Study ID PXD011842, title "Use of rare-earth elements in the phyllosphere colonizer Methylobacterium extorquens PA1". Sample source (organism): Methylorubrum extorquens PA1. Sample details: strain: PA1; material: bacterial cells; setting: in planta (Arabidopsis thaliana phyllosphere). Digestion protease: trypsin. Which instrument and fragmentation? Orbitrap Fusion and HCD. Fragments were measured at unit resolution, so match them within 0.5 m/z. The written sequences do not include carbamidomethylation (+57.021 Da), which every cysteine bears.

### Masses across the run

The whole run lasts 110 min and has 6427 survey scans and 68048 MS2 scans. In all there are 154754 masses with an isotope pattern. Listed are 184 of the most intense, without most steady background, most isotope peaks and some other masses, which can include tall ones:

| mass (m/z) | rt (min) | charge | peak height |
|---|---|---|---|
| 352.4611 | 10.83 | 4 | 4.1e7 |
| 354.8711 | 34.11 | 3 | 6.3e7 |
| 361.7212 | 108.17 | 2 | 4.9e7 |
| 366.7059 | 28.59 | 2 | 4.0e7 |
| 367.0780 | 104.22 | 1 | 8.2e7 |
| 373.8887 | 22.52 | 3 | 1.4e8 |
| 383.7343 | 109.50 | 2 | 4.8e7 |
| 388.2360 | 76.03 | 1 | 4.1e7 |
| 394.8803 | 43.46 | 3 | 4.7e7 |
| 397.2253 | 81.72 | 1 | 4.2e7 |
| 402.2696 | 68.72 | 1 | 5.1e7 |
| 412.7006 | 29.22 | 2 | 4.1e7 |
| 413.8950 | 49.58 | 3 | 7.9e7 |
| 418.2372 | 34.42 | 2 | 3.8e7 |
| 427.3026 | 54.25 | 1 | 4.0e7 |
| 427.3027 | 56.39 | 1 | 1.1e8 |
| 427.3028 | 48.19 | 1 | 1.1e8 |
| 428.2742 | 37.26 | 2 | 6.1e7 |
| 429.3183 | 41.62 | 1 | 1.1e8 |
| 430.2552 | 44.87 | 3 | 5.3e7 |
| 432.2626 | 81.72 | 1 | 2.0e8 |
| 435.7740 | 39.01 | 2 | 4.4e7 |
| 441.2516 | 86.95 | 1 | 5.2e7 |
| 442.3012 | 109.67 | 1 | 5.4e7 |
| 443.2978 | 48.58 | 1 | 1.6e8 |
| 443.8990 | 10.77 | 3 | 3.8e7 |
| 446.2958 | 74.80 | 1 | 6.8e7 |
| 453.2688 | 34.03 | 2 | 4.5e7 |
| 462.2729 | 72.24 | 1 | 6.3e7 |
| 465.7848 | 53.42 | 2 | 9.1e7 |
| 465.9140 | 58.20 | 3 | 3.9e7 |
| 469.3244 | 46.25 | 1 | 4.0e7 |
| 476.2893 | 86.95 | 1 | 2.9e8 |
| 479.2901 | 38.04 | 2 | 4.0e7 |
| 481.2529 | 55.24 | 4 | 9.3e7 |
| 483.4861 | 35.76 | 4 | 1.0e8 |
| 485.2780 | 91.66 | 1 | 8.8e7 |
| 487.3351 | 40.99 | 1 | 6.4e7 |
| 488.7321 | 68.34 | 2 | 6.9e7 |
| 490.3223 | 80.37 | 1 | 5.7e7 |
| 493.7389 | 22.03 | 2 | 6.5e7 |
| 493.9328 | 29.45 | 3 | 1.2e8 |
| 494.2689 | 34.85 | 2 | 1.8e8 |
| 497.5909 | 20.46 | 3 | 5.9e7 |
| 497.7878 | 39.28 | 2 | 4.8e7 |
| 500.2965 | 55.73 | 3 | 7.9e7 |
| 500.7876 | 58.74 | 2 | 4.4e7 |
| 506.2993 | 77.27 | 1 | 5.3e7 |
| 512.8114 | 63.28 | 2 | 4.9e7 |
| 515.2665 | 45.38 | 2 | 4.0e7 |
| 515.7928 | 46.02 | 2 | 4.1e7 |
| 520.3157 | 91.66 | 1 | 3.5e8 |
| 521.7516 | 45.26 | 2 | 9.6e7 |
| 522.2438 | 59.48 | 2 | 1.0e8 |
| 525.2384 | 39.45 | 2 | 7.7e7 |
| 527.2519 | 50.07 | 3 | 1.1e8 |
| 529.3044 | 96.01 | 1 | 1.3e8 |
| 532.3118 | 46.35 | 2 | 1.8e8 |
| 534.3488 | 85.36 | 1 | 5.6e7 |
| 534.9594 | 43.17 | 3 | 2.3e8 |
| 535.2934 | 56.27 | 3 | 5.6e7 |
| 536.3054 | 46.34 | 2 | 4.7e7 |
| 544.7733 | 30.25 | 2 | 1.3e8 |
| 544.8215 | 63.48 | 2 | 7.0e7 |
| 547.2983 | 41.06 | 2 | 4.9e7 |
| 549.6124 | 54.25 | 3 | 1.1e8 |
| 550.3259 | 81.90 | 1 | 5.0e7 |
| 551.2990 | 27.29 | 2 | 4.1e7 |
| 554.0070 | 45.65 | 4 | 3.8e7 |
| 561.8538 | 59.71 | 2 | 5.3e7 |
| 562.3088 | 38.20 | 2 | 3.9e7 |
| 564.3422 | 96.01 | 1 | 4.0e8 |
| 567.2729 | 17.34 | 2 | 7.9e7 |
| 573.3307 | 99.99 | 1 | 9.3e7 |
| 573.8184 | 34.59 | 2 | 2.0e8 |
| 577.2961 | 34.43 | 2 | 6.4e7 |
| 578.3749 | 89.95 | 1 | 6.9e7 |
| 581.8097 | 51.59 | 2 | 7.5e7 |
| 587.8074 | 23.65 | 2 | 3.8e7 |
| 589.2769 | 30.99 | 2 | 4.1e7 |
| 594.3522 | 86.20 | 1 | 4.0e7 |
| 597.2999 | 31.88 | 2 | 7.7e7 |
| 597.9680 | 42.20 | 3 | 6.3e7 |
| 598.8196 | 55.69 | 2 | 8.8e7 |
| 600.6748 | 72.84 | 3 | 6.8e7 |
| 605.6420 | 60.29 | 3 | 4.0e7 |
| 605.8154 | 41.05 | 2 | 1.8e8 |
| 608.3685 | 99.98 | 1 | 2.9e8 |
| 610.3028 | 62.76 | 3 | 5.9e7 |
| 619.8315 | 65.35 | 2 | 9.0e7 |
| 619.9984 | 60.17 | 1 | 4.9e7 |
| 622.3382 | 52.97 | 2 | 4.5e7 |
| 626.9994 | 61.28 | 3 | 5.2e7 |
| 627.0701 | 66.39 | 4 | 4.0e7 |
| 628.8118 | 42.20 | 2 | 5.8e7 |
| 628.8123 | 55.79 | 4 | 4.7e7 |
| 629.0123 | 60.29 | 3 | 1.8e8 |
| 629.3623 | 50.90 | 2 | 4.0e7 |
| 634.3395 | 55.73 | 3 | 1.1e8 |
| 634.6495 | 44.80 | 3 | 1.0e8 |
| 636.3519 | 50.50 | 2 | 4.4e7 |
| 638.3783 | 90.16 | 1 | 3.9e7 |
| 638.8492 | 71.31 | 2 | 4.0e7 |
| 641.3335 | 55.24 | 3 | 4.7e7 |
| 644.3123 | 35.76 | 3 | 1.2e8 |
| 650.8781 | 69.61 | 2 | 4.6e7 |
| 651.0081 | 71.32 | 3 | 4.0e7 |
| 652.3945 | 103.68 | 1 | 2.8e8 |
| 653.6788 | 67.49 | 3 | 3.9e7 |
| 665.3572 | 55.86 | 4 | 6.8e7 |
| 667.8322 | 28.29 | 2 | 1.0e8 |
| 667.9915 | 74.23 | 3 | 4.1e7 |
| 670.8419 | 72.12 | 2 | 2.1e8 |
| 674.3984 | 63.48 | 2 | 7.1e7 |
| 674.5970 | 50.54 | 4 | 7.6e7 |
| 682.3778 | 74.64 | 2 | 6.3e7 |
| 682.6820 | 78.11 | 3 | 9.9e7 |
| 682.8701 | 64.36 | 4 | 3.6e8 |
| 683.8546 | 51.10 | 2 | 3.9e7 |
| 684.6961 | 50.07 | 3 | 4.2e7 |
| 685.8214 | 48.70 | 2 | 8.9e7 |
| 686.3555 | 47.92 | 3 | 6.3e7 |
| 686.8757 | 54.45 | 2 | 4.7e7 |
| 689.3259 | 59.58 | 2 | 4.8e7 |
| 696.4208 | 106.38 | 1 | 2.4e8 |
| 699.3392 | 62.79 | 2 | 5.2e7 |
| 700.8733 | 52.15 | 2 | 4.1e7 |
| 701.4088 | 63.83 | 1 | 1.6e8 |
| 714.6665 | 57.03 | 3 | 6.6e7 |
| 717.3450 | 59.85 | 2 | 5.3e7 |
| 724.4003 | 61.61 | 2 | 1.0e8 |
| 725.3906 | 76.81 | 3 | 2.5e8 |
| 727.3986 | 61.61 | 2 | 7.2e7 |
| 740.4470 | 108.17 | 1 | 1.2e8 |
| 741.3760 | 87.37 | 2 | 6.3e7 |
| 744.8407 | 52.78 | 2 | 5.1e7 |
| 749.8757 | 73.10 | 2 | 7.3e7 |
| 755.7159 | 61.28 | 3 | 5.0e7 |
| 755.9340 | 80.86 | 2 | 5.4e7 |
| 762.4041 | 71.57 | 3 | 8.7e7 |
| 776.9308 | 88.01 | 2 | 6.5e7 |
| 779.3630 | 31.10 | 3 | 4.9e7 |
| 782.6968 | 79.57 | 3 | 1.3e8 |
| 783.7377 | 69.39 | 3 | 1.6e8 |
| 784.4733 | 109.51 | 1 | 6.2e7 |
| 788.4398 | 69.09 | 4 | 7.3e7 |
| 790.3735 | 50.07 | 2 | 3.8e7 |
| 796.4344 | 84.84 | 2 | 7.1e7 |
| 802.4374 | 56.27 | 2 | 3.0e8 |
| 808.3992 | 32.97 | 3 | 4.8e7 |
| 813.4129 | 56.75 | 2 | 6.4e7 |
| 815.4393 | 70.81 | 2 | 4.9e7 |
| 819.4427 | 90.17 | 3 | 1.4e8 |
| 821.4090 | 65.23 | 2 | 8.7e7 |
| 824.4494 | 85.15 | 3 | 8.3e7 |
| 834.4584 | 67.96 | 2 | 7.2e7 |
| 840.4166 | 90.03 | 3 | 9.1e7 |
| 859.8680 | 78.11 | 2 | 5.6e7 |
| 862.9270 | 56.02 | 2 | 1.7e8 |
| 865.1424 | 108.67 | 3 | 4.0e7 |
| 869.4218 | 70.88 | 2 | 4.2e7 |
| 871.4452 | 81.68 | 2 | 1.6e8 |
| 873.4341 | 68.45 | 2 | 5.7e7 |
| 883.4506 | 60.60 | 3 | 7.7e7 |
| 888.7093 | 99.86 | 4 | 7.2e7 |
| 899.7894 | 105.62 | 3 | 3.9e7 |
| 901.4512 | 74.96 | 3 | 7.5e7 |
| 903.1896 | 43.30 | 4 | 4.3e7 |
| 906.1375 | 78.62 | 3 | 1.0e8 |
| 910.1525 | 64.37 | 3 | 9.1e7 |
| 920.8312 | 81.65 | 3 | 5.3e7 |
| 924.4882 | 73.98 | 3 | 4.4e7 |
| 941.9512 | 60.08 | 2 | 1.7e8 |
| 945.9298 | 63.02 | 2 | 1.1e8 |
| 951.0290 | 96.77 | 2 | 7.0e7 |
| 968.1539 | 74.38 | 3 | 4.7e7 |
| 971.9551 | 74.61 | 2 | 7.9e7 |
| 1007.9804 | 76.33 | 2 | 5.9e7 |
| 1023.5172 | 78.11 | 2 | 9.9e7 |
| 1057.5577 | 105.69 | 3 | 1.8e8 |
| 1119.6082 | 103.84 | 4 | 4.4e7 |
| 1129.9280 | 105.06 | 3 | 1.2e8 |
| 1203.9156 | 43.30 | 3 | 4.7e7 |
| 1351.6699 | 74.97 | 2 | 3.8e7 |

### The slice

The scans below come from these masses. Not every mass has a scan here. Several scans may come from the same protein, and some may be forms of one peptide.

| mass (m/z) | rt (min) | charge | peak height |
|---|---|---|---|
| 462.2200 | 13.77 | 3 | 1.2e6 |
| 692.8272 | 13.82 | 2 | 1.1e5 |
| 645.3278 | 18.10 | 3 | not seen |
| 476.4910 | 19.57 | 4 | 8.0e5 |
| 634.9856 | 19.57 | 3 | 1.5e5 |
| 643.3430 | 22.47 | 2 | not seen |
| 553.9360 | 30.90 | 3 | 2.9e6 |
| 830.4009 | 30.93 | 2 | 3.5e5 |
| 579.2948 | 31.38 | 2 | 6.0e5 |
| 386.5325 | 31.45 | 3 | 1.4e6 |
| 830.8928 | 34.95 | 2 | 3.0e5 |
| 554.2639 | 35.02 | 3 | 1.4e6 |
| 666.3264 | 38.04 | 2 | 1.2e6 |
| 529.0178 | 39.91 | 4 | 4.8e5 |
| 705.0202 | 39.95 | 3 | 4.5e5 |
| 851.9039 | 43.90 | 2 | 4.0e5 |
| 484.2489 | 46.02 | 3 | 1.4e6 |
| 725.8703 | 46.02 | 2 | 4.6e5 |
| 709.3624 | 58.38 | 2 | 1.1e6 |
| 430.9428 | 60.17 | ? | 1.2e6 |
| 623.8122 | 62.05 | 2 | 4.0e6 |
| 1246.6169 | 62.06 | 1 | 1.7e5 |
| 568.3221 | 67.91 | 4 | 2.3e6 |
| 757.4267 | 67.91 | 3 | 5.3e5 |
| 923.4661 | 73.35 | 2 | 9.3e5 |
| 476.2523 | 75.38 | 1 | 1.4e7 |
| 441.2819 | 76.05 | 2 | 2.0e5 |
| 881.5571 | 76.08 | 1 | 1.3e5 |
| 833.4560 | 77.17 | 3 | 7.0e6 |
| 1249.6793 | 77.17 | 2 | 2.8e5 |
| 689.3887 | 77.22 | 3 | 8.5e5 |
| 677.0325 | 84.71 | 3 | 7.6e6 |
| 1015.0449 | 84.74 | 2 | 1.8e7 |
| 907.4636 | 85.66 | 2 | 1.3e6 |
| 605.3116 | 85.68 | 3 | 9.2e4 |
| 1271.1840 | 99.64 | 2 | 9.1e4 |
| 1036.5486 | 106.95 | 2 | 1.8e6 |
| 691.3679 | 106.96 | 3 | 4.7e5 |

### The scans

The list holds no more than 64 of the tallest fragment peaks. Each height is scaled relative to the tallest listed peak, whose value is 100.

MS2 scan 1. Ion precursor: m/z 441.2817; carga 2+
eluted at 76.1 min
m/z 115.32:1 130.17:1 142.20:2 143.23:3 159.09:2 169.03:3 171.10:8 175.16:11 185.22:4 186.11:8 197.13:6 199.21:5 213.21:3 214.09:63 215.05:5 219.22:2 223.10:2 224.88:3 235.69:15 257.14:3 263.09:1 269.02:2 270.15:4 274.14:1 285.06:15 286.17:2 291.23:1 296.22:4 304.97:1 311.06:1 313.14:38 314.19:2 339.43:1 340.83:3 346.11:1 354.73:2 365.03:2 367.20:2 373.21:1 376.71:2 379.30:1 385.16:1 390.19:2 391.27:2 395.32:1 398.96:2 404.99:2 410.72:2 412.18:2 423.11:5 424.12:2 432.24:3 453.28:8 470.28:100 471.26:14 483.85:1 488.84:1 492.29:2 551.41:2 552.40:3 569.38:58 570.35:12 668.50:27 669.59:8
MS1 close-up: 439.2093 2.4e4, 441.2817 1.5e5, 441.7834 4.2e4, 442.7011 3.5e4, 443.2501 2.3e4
Candidate peptides:
#1 [Carbamyl]-GLVVPVVR - 85%
From: Dihydrolipoyllysine-residue succinyltransferase component of 2-oxoglutarate dehydrogenase complex (odhB, A0AAX3WJI1, Methylorubrum extorquens)
Peak assignments: 175.16 y1+ | 186.11 a2+ | 214.09 b2+ | 235.69 y4++ | 257.14 y2-NH3+ | 285.06 a3+ or y5++ | 313.14 b3+ | 391.27 y7++ | 432.24 prec-H2O++ | 453.28 y4-NH3+ | 470.28 y4+ | 471.26 y4+ isotope | 552.40 y5-NH3+ | 569.38 y5+ | 570.35 y5+ isotope | 668.50 y6+ | 669.59 y6+ isotope

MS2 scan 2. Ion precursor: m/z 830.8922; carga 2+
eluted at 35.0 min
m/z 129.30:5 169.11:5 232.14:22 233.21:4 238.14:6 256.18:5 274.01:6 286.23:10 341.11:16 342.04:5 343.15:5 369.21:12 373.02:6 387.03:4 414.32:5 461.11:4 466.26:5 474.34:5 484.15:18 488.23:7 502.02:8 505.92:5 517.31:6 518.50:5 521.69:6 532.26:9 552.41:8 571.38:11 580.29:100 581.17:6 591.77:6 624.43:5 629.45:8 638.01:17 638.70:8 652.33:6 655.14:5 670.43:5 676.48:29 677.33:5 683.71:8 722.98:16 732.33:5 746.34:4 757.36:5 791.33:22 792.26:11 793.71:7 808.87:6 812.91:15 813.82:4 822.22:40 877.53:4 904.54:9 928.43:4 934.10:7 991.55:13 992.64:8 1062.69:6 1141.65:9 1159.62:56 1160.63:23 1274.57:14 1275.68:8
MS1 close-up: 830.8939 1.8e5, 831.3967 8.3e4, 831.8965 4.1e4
Candidate peptides:
#1 ESGIDPASLN[Deamidated]GSGKDGR - 95%
From: Dihydrolipoyllysine-residue succinyltransferase component of 2-oxoglutarate dehydrogenase complex (odhB, A0AAX3WJI1, Methylorubrum extorquens)
Peak assignments: 232.14 y2+ | 256.18 b3-H2O+ | 274.01 b3+ | 369.21 b4-H2O+ | 474.34 a5+ | 484.15 b5-H2O+ | 532.26 y5+ | 571.38 a6+ or y12-H2O++ | 580.29 y12++ | 638.01 y13++ | 652.33 b7-H2O+ | 670.43 b7+ | 676.48 y7+ | 677.33 y7+ isotope | 722.98 y15++ | 757.36 b8+ | 791.33 y8+ | 792.26 y8+ isotope | 822.22 prec-H2O++ | 904.54 y9+ | 991.55 y10+ | 992.64 y10+ isotope | 1062.69 y11+ | 1141.65 y12-H2O+ | 1159.62 y12+ | 1160.63 y12+ isotope | 1274.57 y13+ | 1275.68 y13+ isotope

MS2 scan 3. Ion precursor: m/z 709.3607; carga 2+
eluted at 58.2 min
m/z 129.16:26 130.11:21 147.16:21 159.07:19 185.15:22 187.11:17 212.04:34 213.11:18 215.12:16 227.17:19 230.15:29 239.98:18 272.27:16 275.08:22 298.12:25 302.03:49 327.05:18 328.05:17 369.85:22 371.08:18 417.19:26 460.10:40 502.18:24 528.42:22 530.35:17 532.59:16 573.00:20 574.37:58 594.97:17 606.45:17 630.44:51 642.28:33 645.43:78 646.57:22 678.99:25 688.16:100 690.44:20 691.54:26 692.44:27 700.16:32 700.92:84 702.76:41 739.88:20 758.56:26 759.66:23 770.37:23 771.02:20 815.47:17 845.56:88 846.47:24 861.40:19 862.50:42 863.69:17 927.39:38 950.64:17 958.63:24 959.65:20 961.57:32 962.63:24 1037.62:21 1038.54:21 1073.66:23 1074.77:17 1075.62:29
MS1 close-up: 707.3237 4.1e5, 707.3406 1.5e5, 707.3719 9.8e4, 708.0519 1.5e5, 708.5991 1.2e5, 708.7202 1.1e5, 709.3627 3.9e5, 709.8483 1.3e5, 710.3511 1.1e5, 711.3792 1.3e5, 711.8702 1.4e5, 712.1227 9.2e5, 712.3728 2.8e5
Candidate peptides:
#1 [Carbamyl]-DADDLSIAGIEKK - 80%
From: Dihydrolipoyllysine-residue succinyltransferase component of 2-oxoglutarate dehydrogenase complex (odhB, A0AAX3WJI1, Methylorubrum extorquens), if the peptide is right
Peak assignments: 129.16 y1-H2O+ | 147.16 y1+ | 159.07 b1+ | 212.04 b2-H2O+ | 230.15 b2+ | 327.05 b3-H2O+ | 460.10 b4+ | 574.37 y5+ | 594.97 y11++ | 630.44 y12++ | 642.28 b6-H2O+ | 645.43 y6+ | 646.57 y6+ isotope | 700.16 prec-H2O++ | 758.56 y7+ | 845.56 y8+ | 846.47 y8+ isotope | 958.63 y9+ | 1073.66 y10+ | 1074.77 y10+ isotope

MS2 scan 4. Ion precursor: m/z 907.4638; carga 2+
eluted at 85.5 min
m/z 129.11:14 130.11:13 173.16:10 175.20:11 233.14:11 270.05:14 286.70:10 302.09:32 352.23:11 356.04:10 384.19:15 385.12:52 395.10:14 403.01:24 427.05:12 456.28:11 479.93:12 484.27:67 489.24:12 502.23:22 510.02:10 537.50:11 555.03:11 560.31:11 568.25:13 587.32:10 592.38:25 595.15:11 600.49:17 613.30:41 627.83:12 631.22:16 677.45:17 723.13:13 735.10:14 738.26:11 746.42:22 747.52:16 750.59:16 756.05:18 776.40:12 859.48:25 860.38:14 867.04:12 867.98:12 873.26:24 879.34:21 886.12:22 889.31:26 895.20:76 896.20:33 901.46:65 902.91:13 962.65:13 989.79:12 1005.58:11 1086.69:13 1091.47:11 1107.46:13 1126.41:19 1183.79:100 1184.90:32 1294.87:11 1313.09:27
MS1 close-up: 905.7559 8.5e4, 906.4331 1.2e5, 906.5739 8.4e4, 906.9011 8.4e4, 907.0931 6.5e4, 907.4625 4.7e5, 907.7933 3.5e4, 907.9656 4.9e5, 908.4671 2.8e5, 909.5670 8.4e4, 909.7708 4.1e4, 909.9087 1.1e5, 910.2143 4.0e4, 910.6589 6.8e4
Candidate peptides:
#1 DGETVEPGAVLGSIVEGGK - 99%
From: Dihydrolipoyllysine-residue succinyltransferase component of 2-oxoglutarate dehydrogenase complex (odhB, A0AAX3WJI1, Methylorubrum extorquens)
Peak assignments: 129.11 y1-H2O+ | 173.16 b2+ | 302.09 b3+ | 385.12 b4-H2O+ | 403.01 b4+ | 479.93 y10++ | 484.27 b5-H2O+ | 489.24 y5+ | 502.23 b5+ | 592.38 y13++ | 613.30 b6-H2O+ | 631.22 b6+ | 746.42 y8+ | 859.48 y9+ | 860.38 y9+ isotope | 1086.69 y12+ | 1107.46 b12-H2O+ | 1183.79 y13+ | 1184.90 y13+ isotope

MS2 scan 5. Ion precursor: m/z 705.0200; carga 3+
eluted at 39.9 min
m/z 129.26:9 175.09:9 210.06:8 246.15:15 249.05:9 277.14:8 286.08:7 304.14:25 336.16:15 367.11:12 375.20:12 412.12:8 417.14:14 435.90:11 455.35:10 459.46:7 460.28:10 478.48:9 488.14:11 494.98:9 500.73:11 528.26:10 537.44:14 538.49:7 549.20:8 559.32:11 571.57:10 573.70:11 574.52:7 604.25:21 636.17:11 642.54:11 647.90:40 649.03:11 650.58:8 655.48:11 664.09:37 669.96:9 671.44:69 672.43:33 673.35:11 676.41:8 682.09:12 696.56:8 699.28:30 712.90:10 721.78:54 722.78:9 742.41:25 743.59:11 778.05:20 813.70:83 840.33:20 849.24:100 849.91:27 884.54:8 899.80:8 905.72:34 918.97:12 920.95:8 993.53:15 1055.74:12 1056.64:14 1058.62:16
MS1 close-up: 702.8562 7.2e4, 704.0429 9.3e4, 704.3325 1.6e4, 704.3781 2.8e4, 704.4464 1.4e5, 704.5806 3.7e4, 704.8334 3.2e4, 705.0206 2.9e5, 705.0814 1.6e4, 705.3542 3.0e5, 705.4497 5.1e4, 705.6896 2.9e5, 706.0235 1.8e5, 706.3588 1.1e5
Candidate peptides:
#1 GDMLAAIDRN[Deamidated]GQKAPAQEAR - 95%
From: Dihydrolipoyllysine-residue succinyltransferase component of 2-oxoglutarate dehydrogenase complex (odhB, A0AAX3WJI1, Methylorubrum extorquens)
Peak assignments: 175.09 y1+ | 246.15 y2+ | 286.08 b3-H2O+ | 304.14 b3+ | 336.16 y6++ | 375.20 y3+ | 417.14 b4+ | 435.90 y8++ | 460.28 a5+ | 488.14 b5+ | 528.26 y10++ | 549.20 b11-H2O++ | 559.32 b6+ | 647.90 y18+++ | 664.09 y12++ | 671.44 y6+ | 699.28 prec-H2O+++ | 721.78 b14++ or y13++ | 742.41 y7+ | 743.59 y7+ isotope | 778.05 y14++ | 813.70 y15++ | 849.24 y16++ | 905.72 y17++ | 1058.62 b10+

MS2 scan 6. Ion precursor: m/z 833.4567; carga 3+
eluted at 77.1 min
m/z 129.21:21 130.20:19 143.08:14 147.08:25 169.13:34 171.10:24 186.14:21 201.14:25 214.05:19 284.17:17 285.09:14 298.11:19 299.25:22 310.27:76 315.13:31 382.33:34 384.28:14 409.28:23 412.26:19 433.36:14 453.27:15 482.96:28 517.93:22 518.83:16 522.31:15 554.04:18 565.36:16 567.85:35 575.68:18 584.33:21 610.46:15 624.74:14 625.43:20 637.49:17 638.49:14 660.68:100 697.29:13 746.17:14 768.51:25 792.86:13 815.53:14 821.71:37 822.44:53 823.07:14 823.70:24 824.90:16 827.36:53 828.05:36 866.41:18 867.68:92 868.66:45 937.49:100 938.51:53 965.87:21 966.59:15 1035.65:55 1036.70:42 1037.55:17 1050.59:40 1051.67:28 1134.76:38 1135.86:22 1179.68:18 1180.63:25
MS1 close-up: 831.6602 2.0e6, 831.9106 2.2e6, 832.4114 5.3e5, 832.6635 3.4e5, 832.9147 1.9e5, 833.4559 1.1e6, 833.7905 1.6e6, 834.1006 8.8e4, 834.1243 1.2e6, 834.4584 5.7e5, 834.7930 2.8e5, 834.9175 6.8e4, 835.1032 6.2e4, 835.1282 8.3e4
Candidate peptides:
#1 AVIGALKDVPAVNAEIDGQDLVYK - 99%
From: Dihydrolipoyllysine-residue succinyltransferase component of 2-oxoglutarate dehydrogenase complex (odhB, A0AAX3WJI1, Methylorubrum extorquens)
Peak assignments: 129.21 y1-H2O+ | 147.08 y1+ | 171.10 b2+ | 284.17 b3+ | 310.27 y2+ | 384.28 a5+ | 409.28 y3+ | 412.26 b5+ | 482.96 b10++ | 522.31 y4+ | 567.85 b12++ | 637.49 y5+ | 660.68 b14++ | 768.51 b8+ | 822.44 y7+ | 866.41 y16++ | 867.68 b18++ | 937.49 y8+ | 938.51 y8+ isotope | 1035.65 b11+ | 1036.70 b11+ isotope | 1050.59 y9+ | 1051.67 y9+ isotope | 1134.76 b12+ | 1135.86 b12+ isotope | 1179.68 y10+

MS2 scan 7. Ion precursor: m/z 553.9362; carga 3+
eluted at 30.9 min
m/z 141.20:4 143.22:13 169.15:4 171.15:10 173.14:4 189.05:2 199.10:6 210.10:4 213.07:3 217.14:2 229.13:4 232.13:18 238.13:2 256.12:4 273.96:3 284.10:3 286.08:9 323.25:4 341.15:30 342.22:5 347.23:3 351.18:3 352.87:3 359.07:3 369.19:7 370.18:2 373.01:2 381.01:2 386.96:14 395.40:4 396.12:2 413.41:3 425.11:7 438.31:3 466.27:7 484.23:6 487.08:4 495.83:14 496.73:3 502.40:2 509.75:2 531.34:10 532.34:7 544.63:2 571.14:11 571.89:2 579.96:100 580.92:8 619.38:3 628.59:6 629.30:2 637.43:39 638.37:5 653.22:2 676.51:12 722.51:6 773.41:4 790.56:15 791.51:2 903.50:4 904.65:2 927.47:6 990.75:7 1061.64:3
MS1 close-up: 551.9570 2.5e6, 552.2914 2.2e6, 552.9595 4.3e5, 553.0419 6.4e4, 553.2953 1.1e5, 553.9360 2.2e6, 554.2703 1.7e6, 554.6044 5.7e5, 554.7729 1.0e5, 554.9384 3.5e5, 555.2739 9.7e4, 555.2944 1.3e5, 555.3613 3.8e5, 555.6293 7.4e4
Against scan 2, this peptide measures about 0.98 Da lighter. Recurring here: scan 2's y2+, y7+, y12++ and y15++.
Candidate peptides:
#1 ESGIDPASLNGSGKDGR - 99%
From: Dihydrolipoyllysine-residue succinyltransferase component of 2-oxoglutarate dehydrogenase complex (odhB, A0AAX3WJI1, Methylorubrum extorquens)
Peak assignments: 217.14 b2+ | 232.13 y2+ | 347.23 y3+ | 386.96 y8-H2O++ or y12+++ | 495.83 y10++ | 502.40 b5+ | 531.34 y11++ | 579.96 y12++ | 619.38 y6+ | 637.43 y13++ | 676.51 y7+ | 722.51 y15++ | 790.56 y8+ | 791.51 y8+ isotope | 903.50 y9+ | 904.65 y9+ isotope | 990.75 y10+ | 1061.64 y11+

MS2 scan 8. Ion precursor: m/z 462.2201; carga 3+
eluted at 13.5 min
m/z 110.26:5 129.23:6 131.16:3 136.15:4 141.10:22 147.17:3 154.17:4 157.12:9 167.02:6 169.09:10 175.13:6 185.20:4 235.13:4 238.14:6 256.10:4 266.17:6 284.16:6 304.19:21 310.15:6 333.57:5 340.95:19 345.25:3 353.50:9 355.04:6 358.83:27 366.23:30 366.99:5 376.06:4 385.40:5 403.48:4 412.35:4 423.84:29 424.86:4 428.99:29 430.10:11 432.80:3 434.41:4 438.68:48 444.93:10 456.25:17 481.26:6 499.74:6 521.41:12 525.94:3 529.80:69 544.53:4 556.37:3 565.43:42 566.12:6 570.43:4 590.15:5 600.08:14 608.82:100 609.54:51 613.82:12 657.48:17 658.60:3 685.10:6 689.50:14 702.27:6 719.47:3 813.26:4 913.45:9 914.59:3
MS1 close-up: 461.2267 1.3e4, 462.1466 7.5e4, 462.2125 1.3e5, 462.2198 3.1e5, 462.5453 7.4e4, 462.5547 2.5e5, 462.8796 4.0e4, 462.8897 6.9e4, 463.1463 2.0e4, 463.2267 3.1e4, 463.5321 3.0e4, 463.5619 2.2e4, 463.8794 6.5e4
Candidate peptides:
#1 APSAPDDAAREER - 99%
From: Dihydrolipoyllysine-residue succinyltransferase component of 2-oxoglutarate dehydrogenase complex (odhB, A0AAX3WJI1, Methylorubrum extorquens)
Peak assignments: 141.10 a2+ | 157.12 y1-H2O+ | 169.09 b2+ | 175.13 y1+ | 238.14 b3-H2O+ | 256.10 b3+ | 304.19 y2+ | 353.50 y9+++ | 366.23 y6++ | 423.84 y7++ | 438.68 y12+++ | 456.25 prec-H2O+++ | 481.26 y8++ | 529.80 y9++ | 565.43 y10++ | 608.82 y11++ | 657.48 y12++

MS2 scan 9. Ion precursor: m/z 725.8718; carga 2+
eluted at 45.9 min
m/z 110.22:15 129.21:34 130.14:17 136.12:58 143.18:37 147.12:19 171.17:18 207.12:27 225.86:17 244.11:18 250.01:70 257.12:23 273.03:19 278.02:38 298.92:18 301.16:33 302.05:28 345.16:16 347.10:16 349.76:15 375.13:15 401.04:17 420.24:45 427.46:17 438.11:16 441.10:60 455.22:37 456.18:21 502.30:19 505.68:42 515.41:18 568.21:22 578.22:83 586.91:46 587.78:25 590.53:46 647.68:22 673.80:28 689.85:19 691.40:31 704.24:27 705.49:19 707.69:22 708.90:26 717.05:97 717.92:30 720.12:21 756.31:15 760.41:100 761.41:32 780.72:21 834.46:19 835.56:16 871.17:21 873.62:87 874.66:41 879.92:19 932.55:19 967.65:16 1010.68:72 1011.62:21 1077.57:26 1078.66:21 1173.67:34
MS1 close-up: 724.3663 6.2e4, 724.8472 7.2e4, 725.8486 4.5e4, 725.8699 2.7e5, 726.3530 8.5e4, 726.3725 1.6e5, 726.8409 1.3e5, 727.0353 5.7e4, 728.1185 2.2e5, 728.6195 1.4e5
Candidate peptides:
#1 NYYHIGIAVGTDK - 99%
From: Dihydrolipoyllysine-residue succinyltransferase component of 2-oxoglutarate dehydrogenase complex (odhB, A0AAX3WJI1, Methylorubrum extorquens)
Peak assignments: 110.22 imm H | 129.21 y1-H2O+ | 136.12 imm Y | 147.12 y1+ | 244.11 y2-H2O+ | 250.01 a2+ | 278.02 b2+ | 345.16 y3-H2O+ | 420.24 y4+ | 441.10 b3+ | 502.30 y5-NH3+ | 505.68 y10++ | 578.22 b4+ | 590.53 y6+ | 691.40 b5+ | 717.05 prec-H2O++ | 760.41 y8+ | 761.41 y8+ isotope | 873.62 y9+ | 874.66 y9+ isotope | 932.55 b8+ | 1010.68 y10+ | 1011.62 y10+ isotope | 1173.67 y11+

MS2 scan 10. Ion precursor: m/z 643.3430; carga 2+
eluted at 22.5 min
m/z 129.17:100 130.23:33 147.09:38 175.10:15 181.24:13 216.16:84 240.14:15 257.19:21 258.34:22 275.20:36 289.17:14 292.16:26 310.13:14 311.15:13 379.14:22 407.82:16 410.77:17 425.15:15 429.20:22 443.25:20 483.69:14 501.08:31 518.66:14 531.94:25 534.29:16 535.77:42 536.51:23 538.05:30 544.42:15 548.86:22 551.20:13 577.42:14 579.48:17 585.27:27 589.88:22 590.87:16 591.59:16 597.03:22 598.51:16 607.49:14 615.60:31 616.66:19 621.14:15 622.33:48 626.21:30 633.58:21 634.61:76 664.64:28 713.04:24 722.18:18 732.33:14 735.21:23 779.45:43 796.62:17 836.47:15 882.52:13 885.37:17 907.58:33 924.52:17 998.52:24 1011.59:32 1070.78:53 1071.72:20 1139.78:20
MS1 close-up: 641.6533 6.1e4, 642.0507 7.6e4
Candidate peptides:
#1 SQYKDIFEKK - 99%
From: Dihydrolipoyllysine-residue succinyltransferase component of 2-oxoglutarate dehydrogenase complex (odhB, A0AAX3WJI1, Methylorubrum extorquens)
Peak assignments: 129.17 y1-H2O+ | 147.09 y1+ | 216.16 b2+ | 257.19 y2-H2O+ | 275.20 y2+ | 379.14 b3+ | 534.29 y4-NH3+ | 535.77 y8++ | 551.20 y4+ | 622.33 b5+ | 634.61 prec-H2O++ | 664.64 y5+ | 779.45 y6+ | 882.52 b7+ | 907.58 y7+ | 1011.59 b8+ | 1070.78 y8+ | 1071.72 y8+ isotope | 1139.78 b9+

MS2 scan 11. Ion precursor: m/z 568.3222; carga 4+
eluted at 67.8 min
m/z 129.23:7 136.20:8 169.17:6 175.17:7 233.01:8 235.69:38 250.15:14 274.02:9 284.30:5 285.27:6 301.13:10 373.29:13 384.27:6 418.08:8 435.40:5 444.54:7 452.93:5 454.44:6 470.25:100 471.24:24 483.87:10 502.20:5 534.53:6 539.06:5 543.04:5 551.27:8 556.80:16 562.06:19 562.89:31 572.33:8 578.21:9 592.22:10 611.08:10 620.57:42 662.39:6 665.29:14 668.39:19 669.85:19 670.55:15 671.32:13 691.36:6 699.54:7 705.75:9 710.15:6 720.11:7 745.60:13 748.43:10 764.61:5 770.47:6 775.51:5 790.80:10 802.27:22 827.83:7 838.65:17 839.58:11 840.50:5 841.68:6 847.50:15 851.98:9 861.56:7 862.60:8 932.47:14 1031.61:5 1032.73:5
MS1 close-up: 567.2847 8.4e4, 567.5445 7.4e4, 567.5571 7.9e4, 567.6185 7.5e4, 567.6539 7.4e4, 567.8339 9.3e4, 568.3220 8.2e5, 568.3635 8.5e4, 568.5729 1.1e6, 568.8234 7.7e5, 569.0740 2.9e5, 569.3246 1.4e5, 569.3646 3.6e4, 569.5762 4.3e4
Compared with scan 9, the neutral mass is about 819.53 Da heavier. The peaks in common include that scan's b4+, b5+ and b8+.
Candidate peptides:
#1 NYYHIGIAVGTDKGLVVPVVR - 99%
From: Dihydrolipoyllysine-residue succinyltransferase component of 2-oxoglutarate dehydrogenase complex (odhB, A0AAX3WJI1, Methylorubrum extorquens)
Peak assignments: 136.20 imm Y | 175.17 y1+ | 235.69 y4++ | 250.15 a2+ | 274.02 y2+ | 285.27 y5++ | 373.29 y3+ | 470.25 y4+ | 471.24 y4+ isotope | 483.87 y9++ | 578.21 b4+ | 592.22 y11++ | 620.57 y12++ | 665.29 y19+++ | 668.39 y6+ | 669.85 y13++ | 691.36 b5+ | 705.75 y14++ | 745.60 b14++ | 748.43 b6+ | 764.61 y7-NH3+ | 790.80 y16++ | 802.27 b15++ | 838.65 y8+ | 839.58 y8+ isotope | 847.50 y17++ | 861.56 b7+ | 932.47 b8+ | 1031.61 b9+

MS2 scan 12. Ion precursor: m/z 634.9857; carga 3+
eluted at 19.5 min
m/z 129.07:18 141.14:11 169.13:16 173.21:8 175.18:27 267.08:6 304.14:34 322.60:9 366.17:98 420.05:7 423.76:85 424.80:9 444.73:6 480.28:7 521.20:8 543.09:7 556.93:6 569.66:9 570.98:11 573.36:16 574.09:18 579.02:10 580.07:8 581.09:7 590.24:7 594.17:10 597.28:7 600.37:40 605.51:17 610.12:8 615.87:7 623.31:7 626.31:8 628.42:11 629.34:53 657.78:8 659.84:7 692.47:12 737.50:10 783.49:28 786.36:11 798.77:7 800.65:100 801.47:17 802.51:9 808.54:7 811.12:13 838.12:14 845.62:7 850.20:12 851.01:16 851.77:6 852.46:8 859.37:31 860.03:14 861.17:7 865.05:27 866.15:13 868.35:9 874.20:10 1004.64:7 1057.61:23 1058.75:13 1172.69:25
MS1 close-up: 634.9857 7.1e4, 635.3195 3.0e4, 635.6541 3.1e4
Compared with scan 8, this peptide measures about 518.30 Da heavier. Recurring here: that scan's b2+, y1+, y2+ and y6++. Moved by the same mass, divided by the ion's charge: scan 8's y11++ to 868.35 (y16++ here).
Candidate peptides:
#1 APPPRAPSAPDDAAREER - 99%
From: Dihydrolipoyllysine-residue succinyltransferase component of 2-oxoglutarate dehydrogenase complex (odhB, A0AAX3WJI1, Methylorubrum extorquens)
Peak assignments: 141.14 a2+ | 169.13 b2+ | 175.18 y1+ | 304.14 y2+ | 366.17 y6++ | 573.36 b6-NH3+ | 629.34 prec-H2O+++ | 657.78 b14++ or y12++ | 800.65 b16++ | 845.62 b9+ | 865.05 b17++ | 868.35 y16++ | 1057.61 b11+ | 1058.75 b11+ isotope | 1172.69 b12+

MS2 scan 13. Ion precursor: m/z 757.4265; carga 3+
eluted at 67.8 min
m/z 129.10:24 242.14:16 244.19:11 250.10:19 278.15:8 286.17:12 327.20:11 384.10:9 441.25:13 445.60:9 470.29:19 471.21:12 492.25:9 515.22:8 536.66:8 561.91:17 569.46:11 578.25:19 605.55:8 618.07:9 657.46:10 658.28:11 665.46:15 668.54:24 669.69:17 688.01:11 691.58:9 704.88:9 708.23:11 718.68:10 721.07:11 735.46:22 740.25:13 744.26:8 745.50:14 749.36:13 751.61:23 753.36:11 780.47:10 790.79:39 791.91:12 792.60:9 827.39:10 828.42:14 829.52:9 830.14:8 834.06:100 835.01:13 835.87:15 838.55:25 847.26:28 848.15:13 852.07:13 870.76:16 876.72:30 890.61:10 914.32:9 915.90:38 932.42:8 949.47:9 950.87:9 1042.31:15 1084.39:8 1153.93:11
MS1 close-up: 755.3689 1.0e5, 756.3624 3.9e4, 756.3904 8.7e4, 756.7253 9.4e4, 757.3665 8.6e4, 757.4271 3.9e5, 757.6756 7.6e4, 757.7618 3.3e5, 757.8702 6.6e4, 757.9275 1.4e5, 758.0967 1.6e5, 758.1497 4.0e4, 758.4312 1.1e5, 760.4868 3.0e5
The same neutral mass as scan 11, in a different charge state and at about the same time. The peaks in common include that scan's b4+, b8+, b14++, y4+, y6+, y8+, y16++ and y17++.
Candidate peptides:
#1 NYYHIGIAVGTDKGLVVPVVR - 99%
From: Dihydrolipoyllysine-residue succinyltransferase component of 2-oxoglutarate dehydrogenase complex (odhB, A0AAX3WJI1, Methylorubrum extorquens)
Peak assignments: 250.10 a2+ | 278.15 b2+ | 441.25 b3+ | 470.29 y4+ | 536.66 b10-NH3++ | 569.46 y5+ | 578.25 b4+ | 668.54 y6+ | 745.50 b14++ | 751.61 prec-H2O+++ | 790.79 y16++ | 838.55 y8+ | 847.26 y17++ | 915.90 y18++ | 932.42 b8+ | 949.47 b18++

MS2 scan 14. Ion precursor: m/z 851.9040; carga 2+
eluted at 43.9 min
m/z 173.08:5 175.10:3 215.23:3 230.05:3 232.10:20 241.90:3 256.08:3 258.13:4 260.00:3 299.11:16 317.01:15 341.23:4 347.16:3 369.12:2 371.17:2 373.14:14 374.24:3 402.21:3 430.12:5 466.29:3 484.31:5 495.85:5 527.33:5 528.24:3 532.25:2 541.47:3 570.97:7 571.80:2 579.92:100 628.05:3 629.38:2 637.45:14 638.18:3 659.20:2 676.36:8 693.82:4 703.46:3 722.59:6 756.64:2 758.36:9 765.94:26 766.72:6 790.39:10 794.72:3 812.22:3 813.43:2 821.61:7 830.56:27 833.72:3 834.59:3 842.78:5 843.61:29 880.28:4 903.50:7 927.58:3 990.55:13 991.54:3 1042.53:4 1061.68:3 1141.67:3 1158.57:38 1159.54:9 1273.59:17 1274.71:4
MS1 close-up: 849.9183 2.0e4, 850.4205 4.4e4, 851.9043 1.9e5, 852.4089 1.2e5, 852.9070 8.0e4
Compared with scan 7, this peptide measures about 43.01 Da heavier. The peaks in common include scan 7's y7+, y8+, y9+, y10+, y10++, y11+, y12++ and y13++. Moved by the same mass: scan 7's b2+ to 260.00.
Candidate peptides:
#1 [Carbamyl]-ESGIDPASLNGSGKDGR - 85%
From: Dihydrolipoyllysine-residue succinyltransferase component of 2-oxoglutarate dehydrogenase complex (odhB, A0AAX3WJI1, Methylorubrum extorquens)
Peak assignments: 173.08 b1+ | 175.10 y1+ | 232.10 y2+ or a2+ | 260.00 b2+ | 299.11 b3-H2O+ | 317.01 b3+ | 347.16 y3+ | 402.21 a4+ | 430.12 b4+ | 495.85 y10++ | 527.33 b5-H2O+ | 532.25 y5+ | 579.92 y12++ | 637.45 y13++ | 676.36 y7+ | 693.82 y14++ | 765.94 y16++ | 790.39 y8+ | 903.50 y9+ | 990.55 y10+ | 991.54 y10+ isotope | 1061.68 y11+ | 1158.57 y12+ | 1159.54 y12+ isotope | 1273.59 y13+ | 1274.71 y13+ isotope

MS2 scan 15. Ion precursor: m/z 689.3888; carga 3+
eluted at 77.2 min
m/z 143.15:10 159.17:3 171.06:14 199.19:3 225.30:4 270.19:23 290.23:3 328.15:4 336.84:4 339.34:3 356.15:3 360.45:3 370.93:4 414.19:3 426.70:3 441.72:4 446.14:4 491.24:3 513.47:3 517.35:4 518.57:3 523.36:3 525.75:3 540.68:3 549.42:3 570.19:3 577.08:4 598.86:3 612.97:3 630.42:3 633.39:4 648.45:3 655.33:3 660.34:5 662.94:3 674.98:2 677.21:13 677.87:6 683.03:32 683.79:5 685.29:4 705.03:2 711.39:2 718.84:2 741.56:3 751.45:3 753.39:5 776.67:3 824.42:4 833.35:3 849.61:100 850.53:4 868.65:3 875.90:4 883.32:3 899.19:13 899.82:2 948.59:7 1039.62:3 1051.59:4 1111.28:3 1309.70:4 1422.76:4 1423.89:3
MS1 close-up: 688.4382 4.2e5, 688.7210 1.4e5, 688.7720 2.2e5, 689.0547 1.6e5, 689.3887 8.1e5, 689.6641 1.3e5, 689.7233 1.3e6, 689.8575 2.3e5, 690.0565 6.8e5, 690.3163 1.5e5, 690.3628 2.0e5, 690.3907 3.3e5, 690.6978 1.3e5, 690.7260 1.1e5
Candidate peptides:
#1 GLVVPVVRDADDLSIAGIEK - 90%
From: Dihydrolipoyllysine-residue succinyltransferase component of 2-oxoglutarate dehydrogenase complex (odhB, A0AAX3WJI1, Methylorubrum extorquens)
Peak assignments: 143.15 a2+ | 171.06 b2+ | 270.19 b3+ | 446.14 y4+ | 517.35 y5+ | 630.42 y6+ | 683.03 prec-H2O+++ | 718.84 b14++ | 751.45 y14++ | 849.61 y16++ | 899.19 y17++ | 948.59 y18++

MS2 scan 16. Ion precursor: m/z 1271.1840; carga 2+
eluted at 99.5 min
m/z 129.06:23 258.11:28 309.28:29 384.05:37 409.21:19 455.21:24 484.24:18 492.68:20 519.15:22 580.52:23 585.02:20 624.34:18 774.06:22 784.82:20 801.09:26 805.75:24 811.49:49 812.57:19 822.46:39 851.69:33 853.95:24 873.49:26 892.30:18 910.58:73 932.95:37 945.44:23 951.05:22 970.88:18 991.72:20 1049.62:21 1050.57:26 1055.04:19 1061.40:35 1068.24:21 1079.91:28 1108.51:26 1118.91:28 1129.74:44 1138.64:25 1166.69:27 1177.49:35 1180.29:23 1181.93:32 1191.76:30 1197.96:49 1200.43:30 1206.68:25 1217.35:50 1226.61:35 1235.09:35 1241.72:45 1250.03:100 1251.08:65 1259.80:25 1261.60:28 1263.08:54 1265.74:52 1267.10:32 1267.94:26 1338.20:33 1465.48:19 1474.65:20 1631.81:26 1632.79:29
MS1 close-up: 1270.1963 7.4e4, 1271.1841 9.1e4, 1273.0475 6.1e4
Candidate peptides:
#1 [Carbamyl]-AVIGALKDVPAVNAEIDGQDLVYK - 25%
From: Dihydrolipoyllysine-residue succinyltransferase component of 2-oxoglutarate dehydrogenase complex (odhB, A0AAX3WJI1, Methylorubrum extorquens), if the peptide is right
Peak assignments: 129.06 y1-H2O+ | 309.28 b3-H2O+ | 384.05 b4+ | 409.21 y3+ | 455.21 b5+ | 811.49 b8+ | 812.57 b8+ isotope | 822.46 y7+ | 910.58 b9+ | 1050.57 y9+ | 1079.91 y20++ | 1177.49 b12+ | 1263.08 prec-NH3++ | 1631.81 y15+ | 1632.79 y15+ isotope

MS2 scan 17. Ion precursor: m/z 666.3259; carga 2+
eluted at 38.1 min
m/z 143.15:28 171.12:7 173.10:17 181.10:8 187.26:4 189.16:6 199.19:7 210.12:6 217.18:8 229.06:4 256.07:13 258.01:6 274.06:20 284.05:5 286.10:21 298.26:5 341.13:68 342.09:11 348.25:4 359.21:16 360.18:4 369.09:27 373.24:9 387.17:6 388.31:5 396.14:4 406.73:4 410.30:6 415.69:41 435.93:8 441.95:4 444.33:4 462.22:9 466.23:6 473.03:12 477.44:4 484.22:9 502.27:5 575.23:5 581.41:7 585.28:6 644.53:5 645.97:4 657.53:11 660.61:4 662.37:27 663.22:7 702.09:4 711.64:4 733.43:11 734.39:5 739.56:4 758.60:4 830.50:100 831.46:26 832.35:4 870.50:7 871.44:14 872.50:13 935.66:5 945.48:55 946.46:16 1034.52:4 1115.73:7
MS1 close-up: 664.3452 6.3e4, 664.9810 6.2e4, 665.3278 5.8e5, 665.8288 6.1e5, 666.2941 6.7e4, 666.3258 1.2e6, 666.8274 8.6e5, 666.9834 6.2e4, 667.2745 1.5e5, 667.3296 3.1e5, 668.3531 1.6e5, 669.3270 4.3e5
Relative to scan 7, the neutral mass is about 328.15 Da lighter. Recurring here: that scan's b2+ and b5+. Shifted by that mass: scan 7's y7+ to 348.25 (y4+ here), y8+ to 462.22 (y5+ here), y9+ to 575.23 (y6+ here), y10+ to 662.37 (y7+ here), y11+ to 733.43 (y8+ here).
Candidate peptides:
#1 ESGIDPASLNGSGK - 99%
From: Dihydrolipoyllysine-residue succinyltransferase component of 2-oxoglutarate dehydrogenase complex (odhB, A0AAX3WJI1, Methylorubrum extorquens)
Peak assignments: 189.16 a2+ | 199.19 b2-H2O+ | 217.18 b2+ | 256.07 b3-H2O+ | 274.06 b3+ | 348.25 y4+ | 359.21 a4+ | 369.09 b4-H2O+ | 387.17 b4+ | 415.69 y9++ | 444.33 y5-H2O+ | 462.22 y5+ | 484.22 b5-H2O+ | 502.27 b5+ | 575.23 y6+ | 581.41 b6-H2O+ | 657.53 prec-H2O++ | 662.37 y7+ | 663.22 y7+ isotope | 733.43 y8+ | 734.39 y8+ isotope | 830.50 y9+ | 831.46 y9+ isotope | 870.50 b9+ | 945.48 y10+ | 946.46 y10+ isotope | 1115.73 y12+

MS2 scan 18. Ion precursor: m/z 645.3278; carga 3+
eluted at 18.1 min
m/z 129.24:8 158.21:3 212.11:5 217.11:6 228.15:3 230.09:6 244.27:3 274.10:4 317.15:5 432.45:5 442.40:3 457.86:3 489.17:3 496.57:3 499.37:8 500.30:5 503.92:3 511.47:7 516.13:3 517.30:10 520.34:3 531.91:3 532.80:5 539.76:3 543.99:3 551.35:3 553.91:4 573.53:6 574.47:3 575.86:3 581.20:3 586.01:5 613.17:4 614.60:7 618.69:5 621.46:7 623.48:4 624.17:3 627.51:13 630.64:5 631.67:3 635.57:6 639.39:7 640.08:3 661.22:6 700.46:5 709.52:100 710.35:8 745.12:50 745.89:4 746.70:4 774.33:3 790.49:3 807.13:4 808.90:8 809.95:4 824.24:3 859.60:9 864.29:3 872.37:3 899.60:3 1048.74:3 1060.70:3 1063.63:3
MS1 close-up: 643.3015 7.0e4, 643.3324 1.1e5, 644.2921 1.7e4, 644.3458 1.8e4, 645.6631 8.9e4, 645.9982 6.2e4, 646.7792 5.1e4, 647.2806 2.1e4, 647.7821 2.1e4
Candidate peptides:
#1 SETKAPPPRAPSAPDDAAR - 99%
From: Dihydrolipoyllysine-residue succinyltransferase component of 2-oxoglutarate dehydrogenase complex (odhB, A0AAX3WJI1, Methylorubrum extorquens)
Peak assignments: 217.11 b2+ | 432.45 y4+ | 499.37 b5-H2O+ | 517.30 b5+ | 627.51 y6-NH3+ | 709.52 y14++ | 745.12 y15++ | 790.49 b8-H2O+ | 859.60 y17++ | 899.60 y9+

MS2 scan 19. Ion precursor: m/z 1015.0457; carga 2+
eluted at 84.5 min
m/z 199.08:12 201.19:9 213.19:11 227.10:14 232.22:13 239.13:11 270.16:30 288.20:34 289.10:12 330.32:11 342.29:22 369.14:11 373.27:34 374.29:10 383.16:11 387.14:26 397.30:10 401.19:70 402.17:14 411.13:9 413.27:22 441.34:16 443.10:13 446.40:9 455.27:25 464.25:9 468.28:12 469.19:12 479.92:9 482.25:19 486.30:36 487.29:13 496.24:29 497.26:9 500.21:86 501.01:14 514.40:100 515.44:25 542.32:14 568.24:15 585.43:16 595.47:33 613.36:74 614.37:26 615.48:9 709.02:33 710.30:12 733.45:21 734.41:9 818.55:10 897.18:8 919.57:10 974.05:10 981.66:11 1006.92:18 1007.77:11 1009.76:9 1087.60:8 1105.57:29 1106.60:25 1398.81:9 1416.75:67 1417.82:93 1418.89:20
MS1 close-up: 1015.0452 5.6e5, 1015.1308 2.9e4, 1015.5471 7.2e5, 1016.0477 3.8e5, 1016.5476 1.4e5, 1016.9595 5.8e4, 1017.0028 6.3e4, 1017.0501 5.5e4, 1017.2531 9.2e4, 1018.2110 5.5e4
Candidate peptides:
#1 ATDILVPTLGESVSEATIGR - 99%
From: Dihydrolipoyllysine-residue succinyltransferase component of 2-oxoglutarate dehydrogenase complex (odhB, A0AAX3WJI1, Methylorubrum extorquens)
Peak assignments: 232.22 y2+ | 270.16 b3-H2O+ | 288.20 b3+ | 373.27 a4+ | 383.16 b4-H2O+ | 401.19 b4+ | 402.17 b4+ isotope | 446.40 y4+ | 486.30 a5+ | 496.24 b5-H2O+ | 497.26 b5-H2O+ isotope | 514.40 b5+ | 515.44 b5+ isotope | 585.43 a6+ | 595.47 b6-H2O+ | 613.36 b6+ | 614.37 b6+ isotope | 709.02 y14++ | 710.30 b7+ | 733.45 y7+ | 734.41 y7+ isotope | 919.57 y9+ | 981.66 b10+ | 1087.60 y11-H2O+ | 1105.57 y11+ | 1106.60 y11+ isotope | 1416.75 y14+

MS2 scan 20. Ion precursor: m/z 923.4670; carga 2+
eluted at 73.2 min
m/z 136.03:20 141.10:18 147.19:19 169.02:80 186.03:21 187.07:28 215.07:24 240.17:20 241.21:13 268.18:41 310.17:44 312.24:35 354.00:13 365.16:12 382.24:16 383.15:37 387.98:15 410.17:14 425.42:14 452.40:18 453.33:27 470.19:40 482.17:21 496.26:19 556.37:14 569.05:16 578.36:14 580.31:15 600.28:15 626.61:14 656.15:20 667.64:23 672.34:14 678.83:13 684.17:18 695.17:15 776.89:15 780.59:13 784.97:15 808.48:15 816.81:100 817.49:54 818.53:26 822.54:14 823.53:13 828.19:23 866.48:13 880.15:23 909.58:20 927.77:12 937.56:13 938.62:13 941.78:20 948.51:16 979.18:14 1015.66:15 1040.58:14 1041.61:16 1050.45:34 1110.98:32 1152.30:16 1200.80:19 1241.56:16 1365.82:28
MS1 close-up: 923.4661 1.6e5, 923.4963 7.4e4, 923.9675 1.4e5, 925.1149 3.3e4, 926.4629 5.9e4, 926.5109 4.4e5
Against scan 6, the neutral mass is about 652.43 Da lighter. Recurring here: scan 6's y1+, y2+, y7+, y8+ and y9+. Shifted by that mass: that scan's b11+ to 383.15 (b4+ here), b12+ to 482.17 (b5+ here).
Candidate peptides:
#1 DVPAVNAEIDGQDLVYK - 99%
From: Dihydrolipoyllysine-residue succinyltransferase component of 2-oxoglutarate dehydrogenase complex (odhB, A0AAX3WJI1, Methylorubrum extorquens)
Peak assignments: 136.03 imm Y | 147.19 y1+ | 187.07 a2+ | 215.07 b2+ | 310.17 y2+ | 312.24 b3+ | 365.16 b4-H2O+ | 383.15 b4+ | 482.17 b5+ | 578.36 b6-H2O+ | 816.81 y15++ | 822.54 y7+ | 909.58 b9+ | 937.56 y8+ | 1050.45 y9+

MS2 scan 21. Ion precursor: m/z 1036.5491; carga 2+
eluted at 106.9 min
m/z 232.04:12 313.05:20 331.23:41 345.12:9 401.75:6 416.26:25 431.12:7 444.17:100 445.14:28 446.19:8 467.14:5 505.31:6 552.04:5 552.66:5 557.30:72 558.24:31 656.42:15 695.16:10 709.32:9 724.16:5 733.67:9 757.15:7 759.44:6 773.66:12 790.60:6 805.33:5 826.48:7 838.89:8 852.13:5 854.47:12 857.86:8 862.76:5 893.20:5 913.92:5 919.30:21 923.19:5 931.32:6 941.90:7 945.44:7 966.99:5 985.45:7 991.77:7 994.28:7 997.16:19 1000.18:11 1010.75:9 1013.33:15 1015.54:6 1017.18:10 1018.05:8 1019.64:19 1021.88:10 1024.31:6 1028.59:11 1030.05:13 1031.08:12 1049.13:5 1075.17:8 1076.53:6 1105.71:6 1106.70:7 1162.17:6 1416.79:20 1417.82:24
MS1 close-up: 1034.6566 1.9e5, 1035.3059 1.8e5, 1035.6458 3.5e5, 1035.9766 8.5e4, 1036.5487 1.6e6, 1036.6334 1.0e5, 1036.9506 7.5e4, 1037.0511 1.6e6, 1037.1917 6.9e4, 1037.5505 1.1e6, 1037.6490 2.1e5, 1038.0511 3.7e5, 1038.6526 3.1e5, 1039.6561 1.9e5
Against scan 19, this peptide measures about 43.01 Da heavier. Shared peaks include that scan's y2+, y7+, y9+, y11+, y14+ and y14++. Moved by the same mass: scan 19's b3+ to 331.23, b4+ to 444.17, b5+ to 557.30, b6+ to 656.42.
Candidate peptides:
#1 [Carbamyl]-ATDILVPTLGESVSEATIGR - 90%
From: Dihydrolipoyllysine-residue succinyltransferase component of 2-oxoglutarate dehydrogenase complex (odhB, A0AAX3WJI1, Methylorubrum extorquens)
Peak assignments: 232.04 y2+ | 313.05 b3-H2O+ | 331.23 b3+ | 345.12 y3+ | 416.26 a4+ | 444.17 b4+ | 445.14 b4+ isotope | 557.30 b5+ | 558.24 b5+ isotope | 656.42 b6+ | 709.32 y14++ | 733.67 y7+ | 826.48 a8+ | 854.47 b8+ | 919.30 y9+ | 1105.71 y11+ | 1416.79 y14+

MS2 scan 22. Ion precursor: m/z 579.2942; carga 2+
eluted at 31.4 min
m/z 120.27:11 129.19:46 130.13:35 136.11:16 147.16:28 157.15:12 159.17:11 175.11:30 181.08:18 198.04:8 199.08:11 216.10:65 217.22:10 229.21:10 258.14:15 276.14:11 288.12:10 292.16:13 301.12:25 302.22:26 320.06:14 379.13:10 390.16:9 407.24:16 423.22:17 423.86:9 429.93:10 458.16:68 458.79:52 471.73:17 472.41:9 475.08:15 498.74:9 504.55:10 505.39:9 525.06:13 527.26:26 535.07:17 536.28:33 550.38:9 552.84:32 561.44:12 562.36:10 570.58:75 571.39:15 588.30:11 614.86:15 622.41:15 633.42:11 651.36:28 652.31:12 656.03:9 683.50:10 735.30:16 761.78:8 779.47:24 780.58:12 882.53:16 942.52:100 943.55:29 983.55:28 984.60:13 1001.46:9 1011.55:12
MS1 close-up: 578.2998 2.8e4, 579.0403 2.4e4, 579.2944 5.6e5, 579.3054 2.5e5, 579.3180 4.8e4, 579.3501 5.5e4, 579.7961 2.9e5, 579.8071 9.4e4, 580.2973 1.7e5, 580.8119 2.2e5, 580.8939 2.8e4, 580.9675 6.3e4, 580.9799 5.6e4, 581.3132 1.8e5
Against scan 10, this peptide measures about 128.10 Da lighter. Recurring here: that scan's b2+, b3+, b5+, b7+, b8+ and y1+. Shifted by that mass: that scan's y4+ to 423.22 (y3+ here), y5+ to 536.28 (y4+ here), y6+ to 651.36 (y5+ here), y7+ to 779.47 (y6+ here), y8+ to 942.52 (y7+ here).
Candidate peptides:
#1 SQYKDIFEK - 99%
From: Dihydrolipoyllysine-residue succinyltransferase component of 2-oxoglutarate dehydrogenase complex (odhB, A0AAX3WJI1, Methylorubrum extorquens)
Peak assignments: 129.19 y1-H2O+ | 136.11 imm Y | 147.16 y1+ | 198.04 b2-H2O+ | 199.08 b2-NH3+ | 216.10 b2+ | 258.14 y2-H2O+ | 276.14 y2+ | 379.13 b3+ | 423.22 y3+ | 471.73 y7++ | 536.28 y4+ | 570.58 prec-H2O++ | 622.41 b5+ | 651.36 y5+ | 652.31 y5+ isotope | 735.30 b6+ | 779.47 y6+ | 780.58 y6+ isotope | 882.53 b7+ | 942.52 y7+ | 943.55 y7+ isotope | 983.55 a8+ | 1011.55 b8+

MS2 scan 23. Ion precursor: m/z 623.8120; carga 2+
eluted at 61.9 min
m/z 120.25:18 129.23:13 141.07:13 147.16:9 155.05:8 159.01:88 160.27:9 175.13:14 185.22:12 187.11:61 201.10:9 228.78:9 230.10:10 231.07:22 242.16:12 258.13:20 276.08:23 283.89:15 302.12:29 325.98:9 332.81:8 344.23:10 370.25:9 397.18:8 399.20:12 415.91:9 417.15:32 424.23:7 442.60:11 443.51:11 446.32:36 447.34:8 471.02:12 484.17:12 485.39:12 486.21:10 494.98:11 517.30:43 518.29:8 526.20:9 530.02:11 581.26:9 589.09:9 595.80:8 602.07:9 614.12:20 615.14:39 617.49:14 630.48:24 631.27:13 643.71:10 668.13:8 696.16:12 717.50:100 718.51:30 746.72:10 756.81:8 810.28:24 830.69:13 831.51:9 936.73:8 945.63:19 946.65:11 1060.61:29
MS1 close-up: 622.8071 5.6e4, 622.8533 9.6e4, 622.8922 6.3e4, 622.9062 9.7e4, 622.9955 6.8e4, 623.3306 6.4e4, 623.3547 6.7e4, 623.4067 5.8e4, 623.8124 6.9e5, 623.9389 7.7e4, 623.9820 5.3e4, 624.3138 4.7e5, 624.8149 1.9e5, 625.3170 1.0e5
Compared with scan 15, the neutral mass is about 819.54 Da lighter. Shared peaks include that scan's y4+, y5+ and y6+.
Candidate peptides:
#1 DADDLSIAGIEK - 99%
From: Dihydrolipoyllysine-residue succinyltransferase component of 2-oxoglutarate dehydrogenase complex (odhB, A0AAX3WJI1, Methylorubrum extorquens)
Peak assignments: 129.23 y1-H2O+ | 147.16 y1+ | 159.01 a2+ | 187.11 b2+ | 276.08 y2+ | 302.12 b3+ | 399.20 b4-H2O+ | 415.91 y8++ | 417.15 b4+ | 446.32 y4+ | 447.34 y4+ isotope | 517.30 y5+ | 518.29 y5+ isotope | 615.14 prec-H2O++ | 630.48 y6+ | 717.50 y7+ | 718.51 y7+ isotope | 830.69 y8+ | 831.51 y8+ isotope | 945.63 y9+ | 946.65 y9+ isotope | 1060.61 y10+

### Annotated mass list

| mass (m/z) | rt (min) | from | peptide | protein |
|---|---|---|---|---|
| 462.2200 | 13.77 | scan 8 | APSAPDDAAREER | odhB |
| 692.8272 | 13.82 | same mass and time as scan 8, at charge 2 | APSAPDDAAREER | odhB |
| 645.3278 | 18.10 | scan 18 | SETKAPPPRAPSAPDDAAR | odhB |
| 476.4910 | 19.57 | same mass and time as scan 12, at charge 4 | APPPRAPSAPDDAAREER | odhB |
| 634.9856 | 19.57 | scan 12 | APPPRAPSAPDDAAREER | odhB |
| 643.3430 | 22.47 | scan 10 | SQYKDIFEKK | odhB |
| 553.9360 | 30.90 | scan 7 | ESGIDPASLNGSGKDGR | odhB |
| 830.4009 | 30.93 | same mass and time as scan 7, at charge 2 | ESGIDPASLNGSGKDGR | odhB |
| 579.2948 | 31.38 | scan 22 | SQYKDIFEK | odhB |
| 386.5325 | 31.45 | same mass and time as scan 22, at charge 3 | SQYKDIFEK | odhB |
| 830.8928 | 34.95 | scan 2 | ESGIDPASLN[Deamidated]GSGKDGR | odhB |
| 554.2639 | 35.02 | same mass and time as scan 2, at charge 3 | ESGIDPASLN[Deamidated]GSGKDGR | odhB |
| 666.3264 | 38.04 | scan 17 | ESGIDPASLNGSGK | odhB |
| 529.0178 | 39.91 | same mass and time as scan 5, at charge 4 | GDMLAAIDRN[Deamidated]GQKAPAQEAR | odhB |
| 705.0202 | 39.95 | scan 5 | GDMLAAIDRN[Deamidated]GQKAPAQEAR | odhB |
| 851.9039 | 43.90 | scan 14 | [Carbamyl]-ESGIDPASLNGSGKDGR | odhB |
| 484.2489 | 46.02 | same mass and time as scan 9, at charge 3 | NYYHIGIAVGTDK | odhB |
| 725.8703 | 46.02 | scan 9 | NYYHIGIAVGTDK | odhB |
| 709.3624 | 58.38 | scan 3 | [Carbamyl]-DADDLSIAGIEKK (uncertain) | odhB, if the peptide is right |
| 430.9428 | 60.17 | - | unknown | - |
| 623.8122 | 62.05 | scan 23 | DADDLSIAGIEK | odhB |
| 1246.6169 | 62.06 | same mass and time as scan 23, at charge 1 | DADDLSIAGIEK | odhB |
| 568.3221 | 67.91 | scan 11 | NYYHIGIAVGTDKGLVVPVVR | odhB |
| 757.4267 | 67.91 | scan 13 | NYYHIGIAVGTDKGLVVPVVR | odhB |
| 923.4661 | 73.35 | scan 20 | DVPAVNAEIDGQDLVYK | odhB |
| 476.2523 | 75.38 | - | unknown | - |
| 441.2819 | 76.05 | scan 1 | [Carbamyl]-GLVVPVVR | odhB |
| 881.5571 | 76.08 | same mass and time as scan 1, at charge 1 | [Carbamyl]-GLVVPVVR | odhB |
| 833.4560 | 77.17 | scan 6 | AVIGALKDVPAVNAEIDGQDLVYK | odhB |
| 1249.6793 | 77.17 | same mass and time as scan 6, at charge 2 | AVIGALKDVPAVNAEIDGQDLVYK | odhB |
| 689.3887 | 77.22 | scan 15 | GLVVPVVRDADDLSIAGIEK | odhB |
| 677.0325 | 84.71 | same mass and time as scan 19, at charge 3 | ATDILVPTLGESVSEATIGR | odhB |
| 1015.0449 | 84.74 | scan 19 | ATDILVPTLGESVSEATIGR | odhB |
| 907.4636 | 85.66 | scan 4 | DGETVEPGAVLGSIVEGGK | odhB |
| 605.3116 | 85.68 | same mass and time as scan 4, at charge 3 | DGETVEPGAVLGSIVEGGK | odhB |
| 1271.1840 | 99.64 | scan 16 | [Carbamyl]-AVIGALKDVPAVNAEIDGQDLVYK (only a guess) | odhB, if the peptide is right |
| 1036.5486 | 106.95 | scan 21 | [Carbamyl]-ATDILVPTLGESVSEATIGR | odhB |
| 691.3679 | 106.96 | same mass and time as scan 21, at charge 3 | [Carbamyl]-ATDILVPTLGESVSEATIGR | odhB |

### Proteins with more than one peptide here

- Scans 1, 2, 4, 5, 6, 7, 8, 9, 10, 11, 12, 13, 14, 15, 17, 18, 19, 20, 21, 22 and 23: 17 peptides of Dihydrolipoyllysine-residue succinyltransferase component of 2-oxoglutarate dehydrogenase complex (odhB, A0AAX3WJI1, Methylorubrum extorquens). These scans cover residues 2-21, 63-81, 154-170, 174-215, 255-264 and 278-334 of its 442 residues. Scans 3 and 16 may belong here too.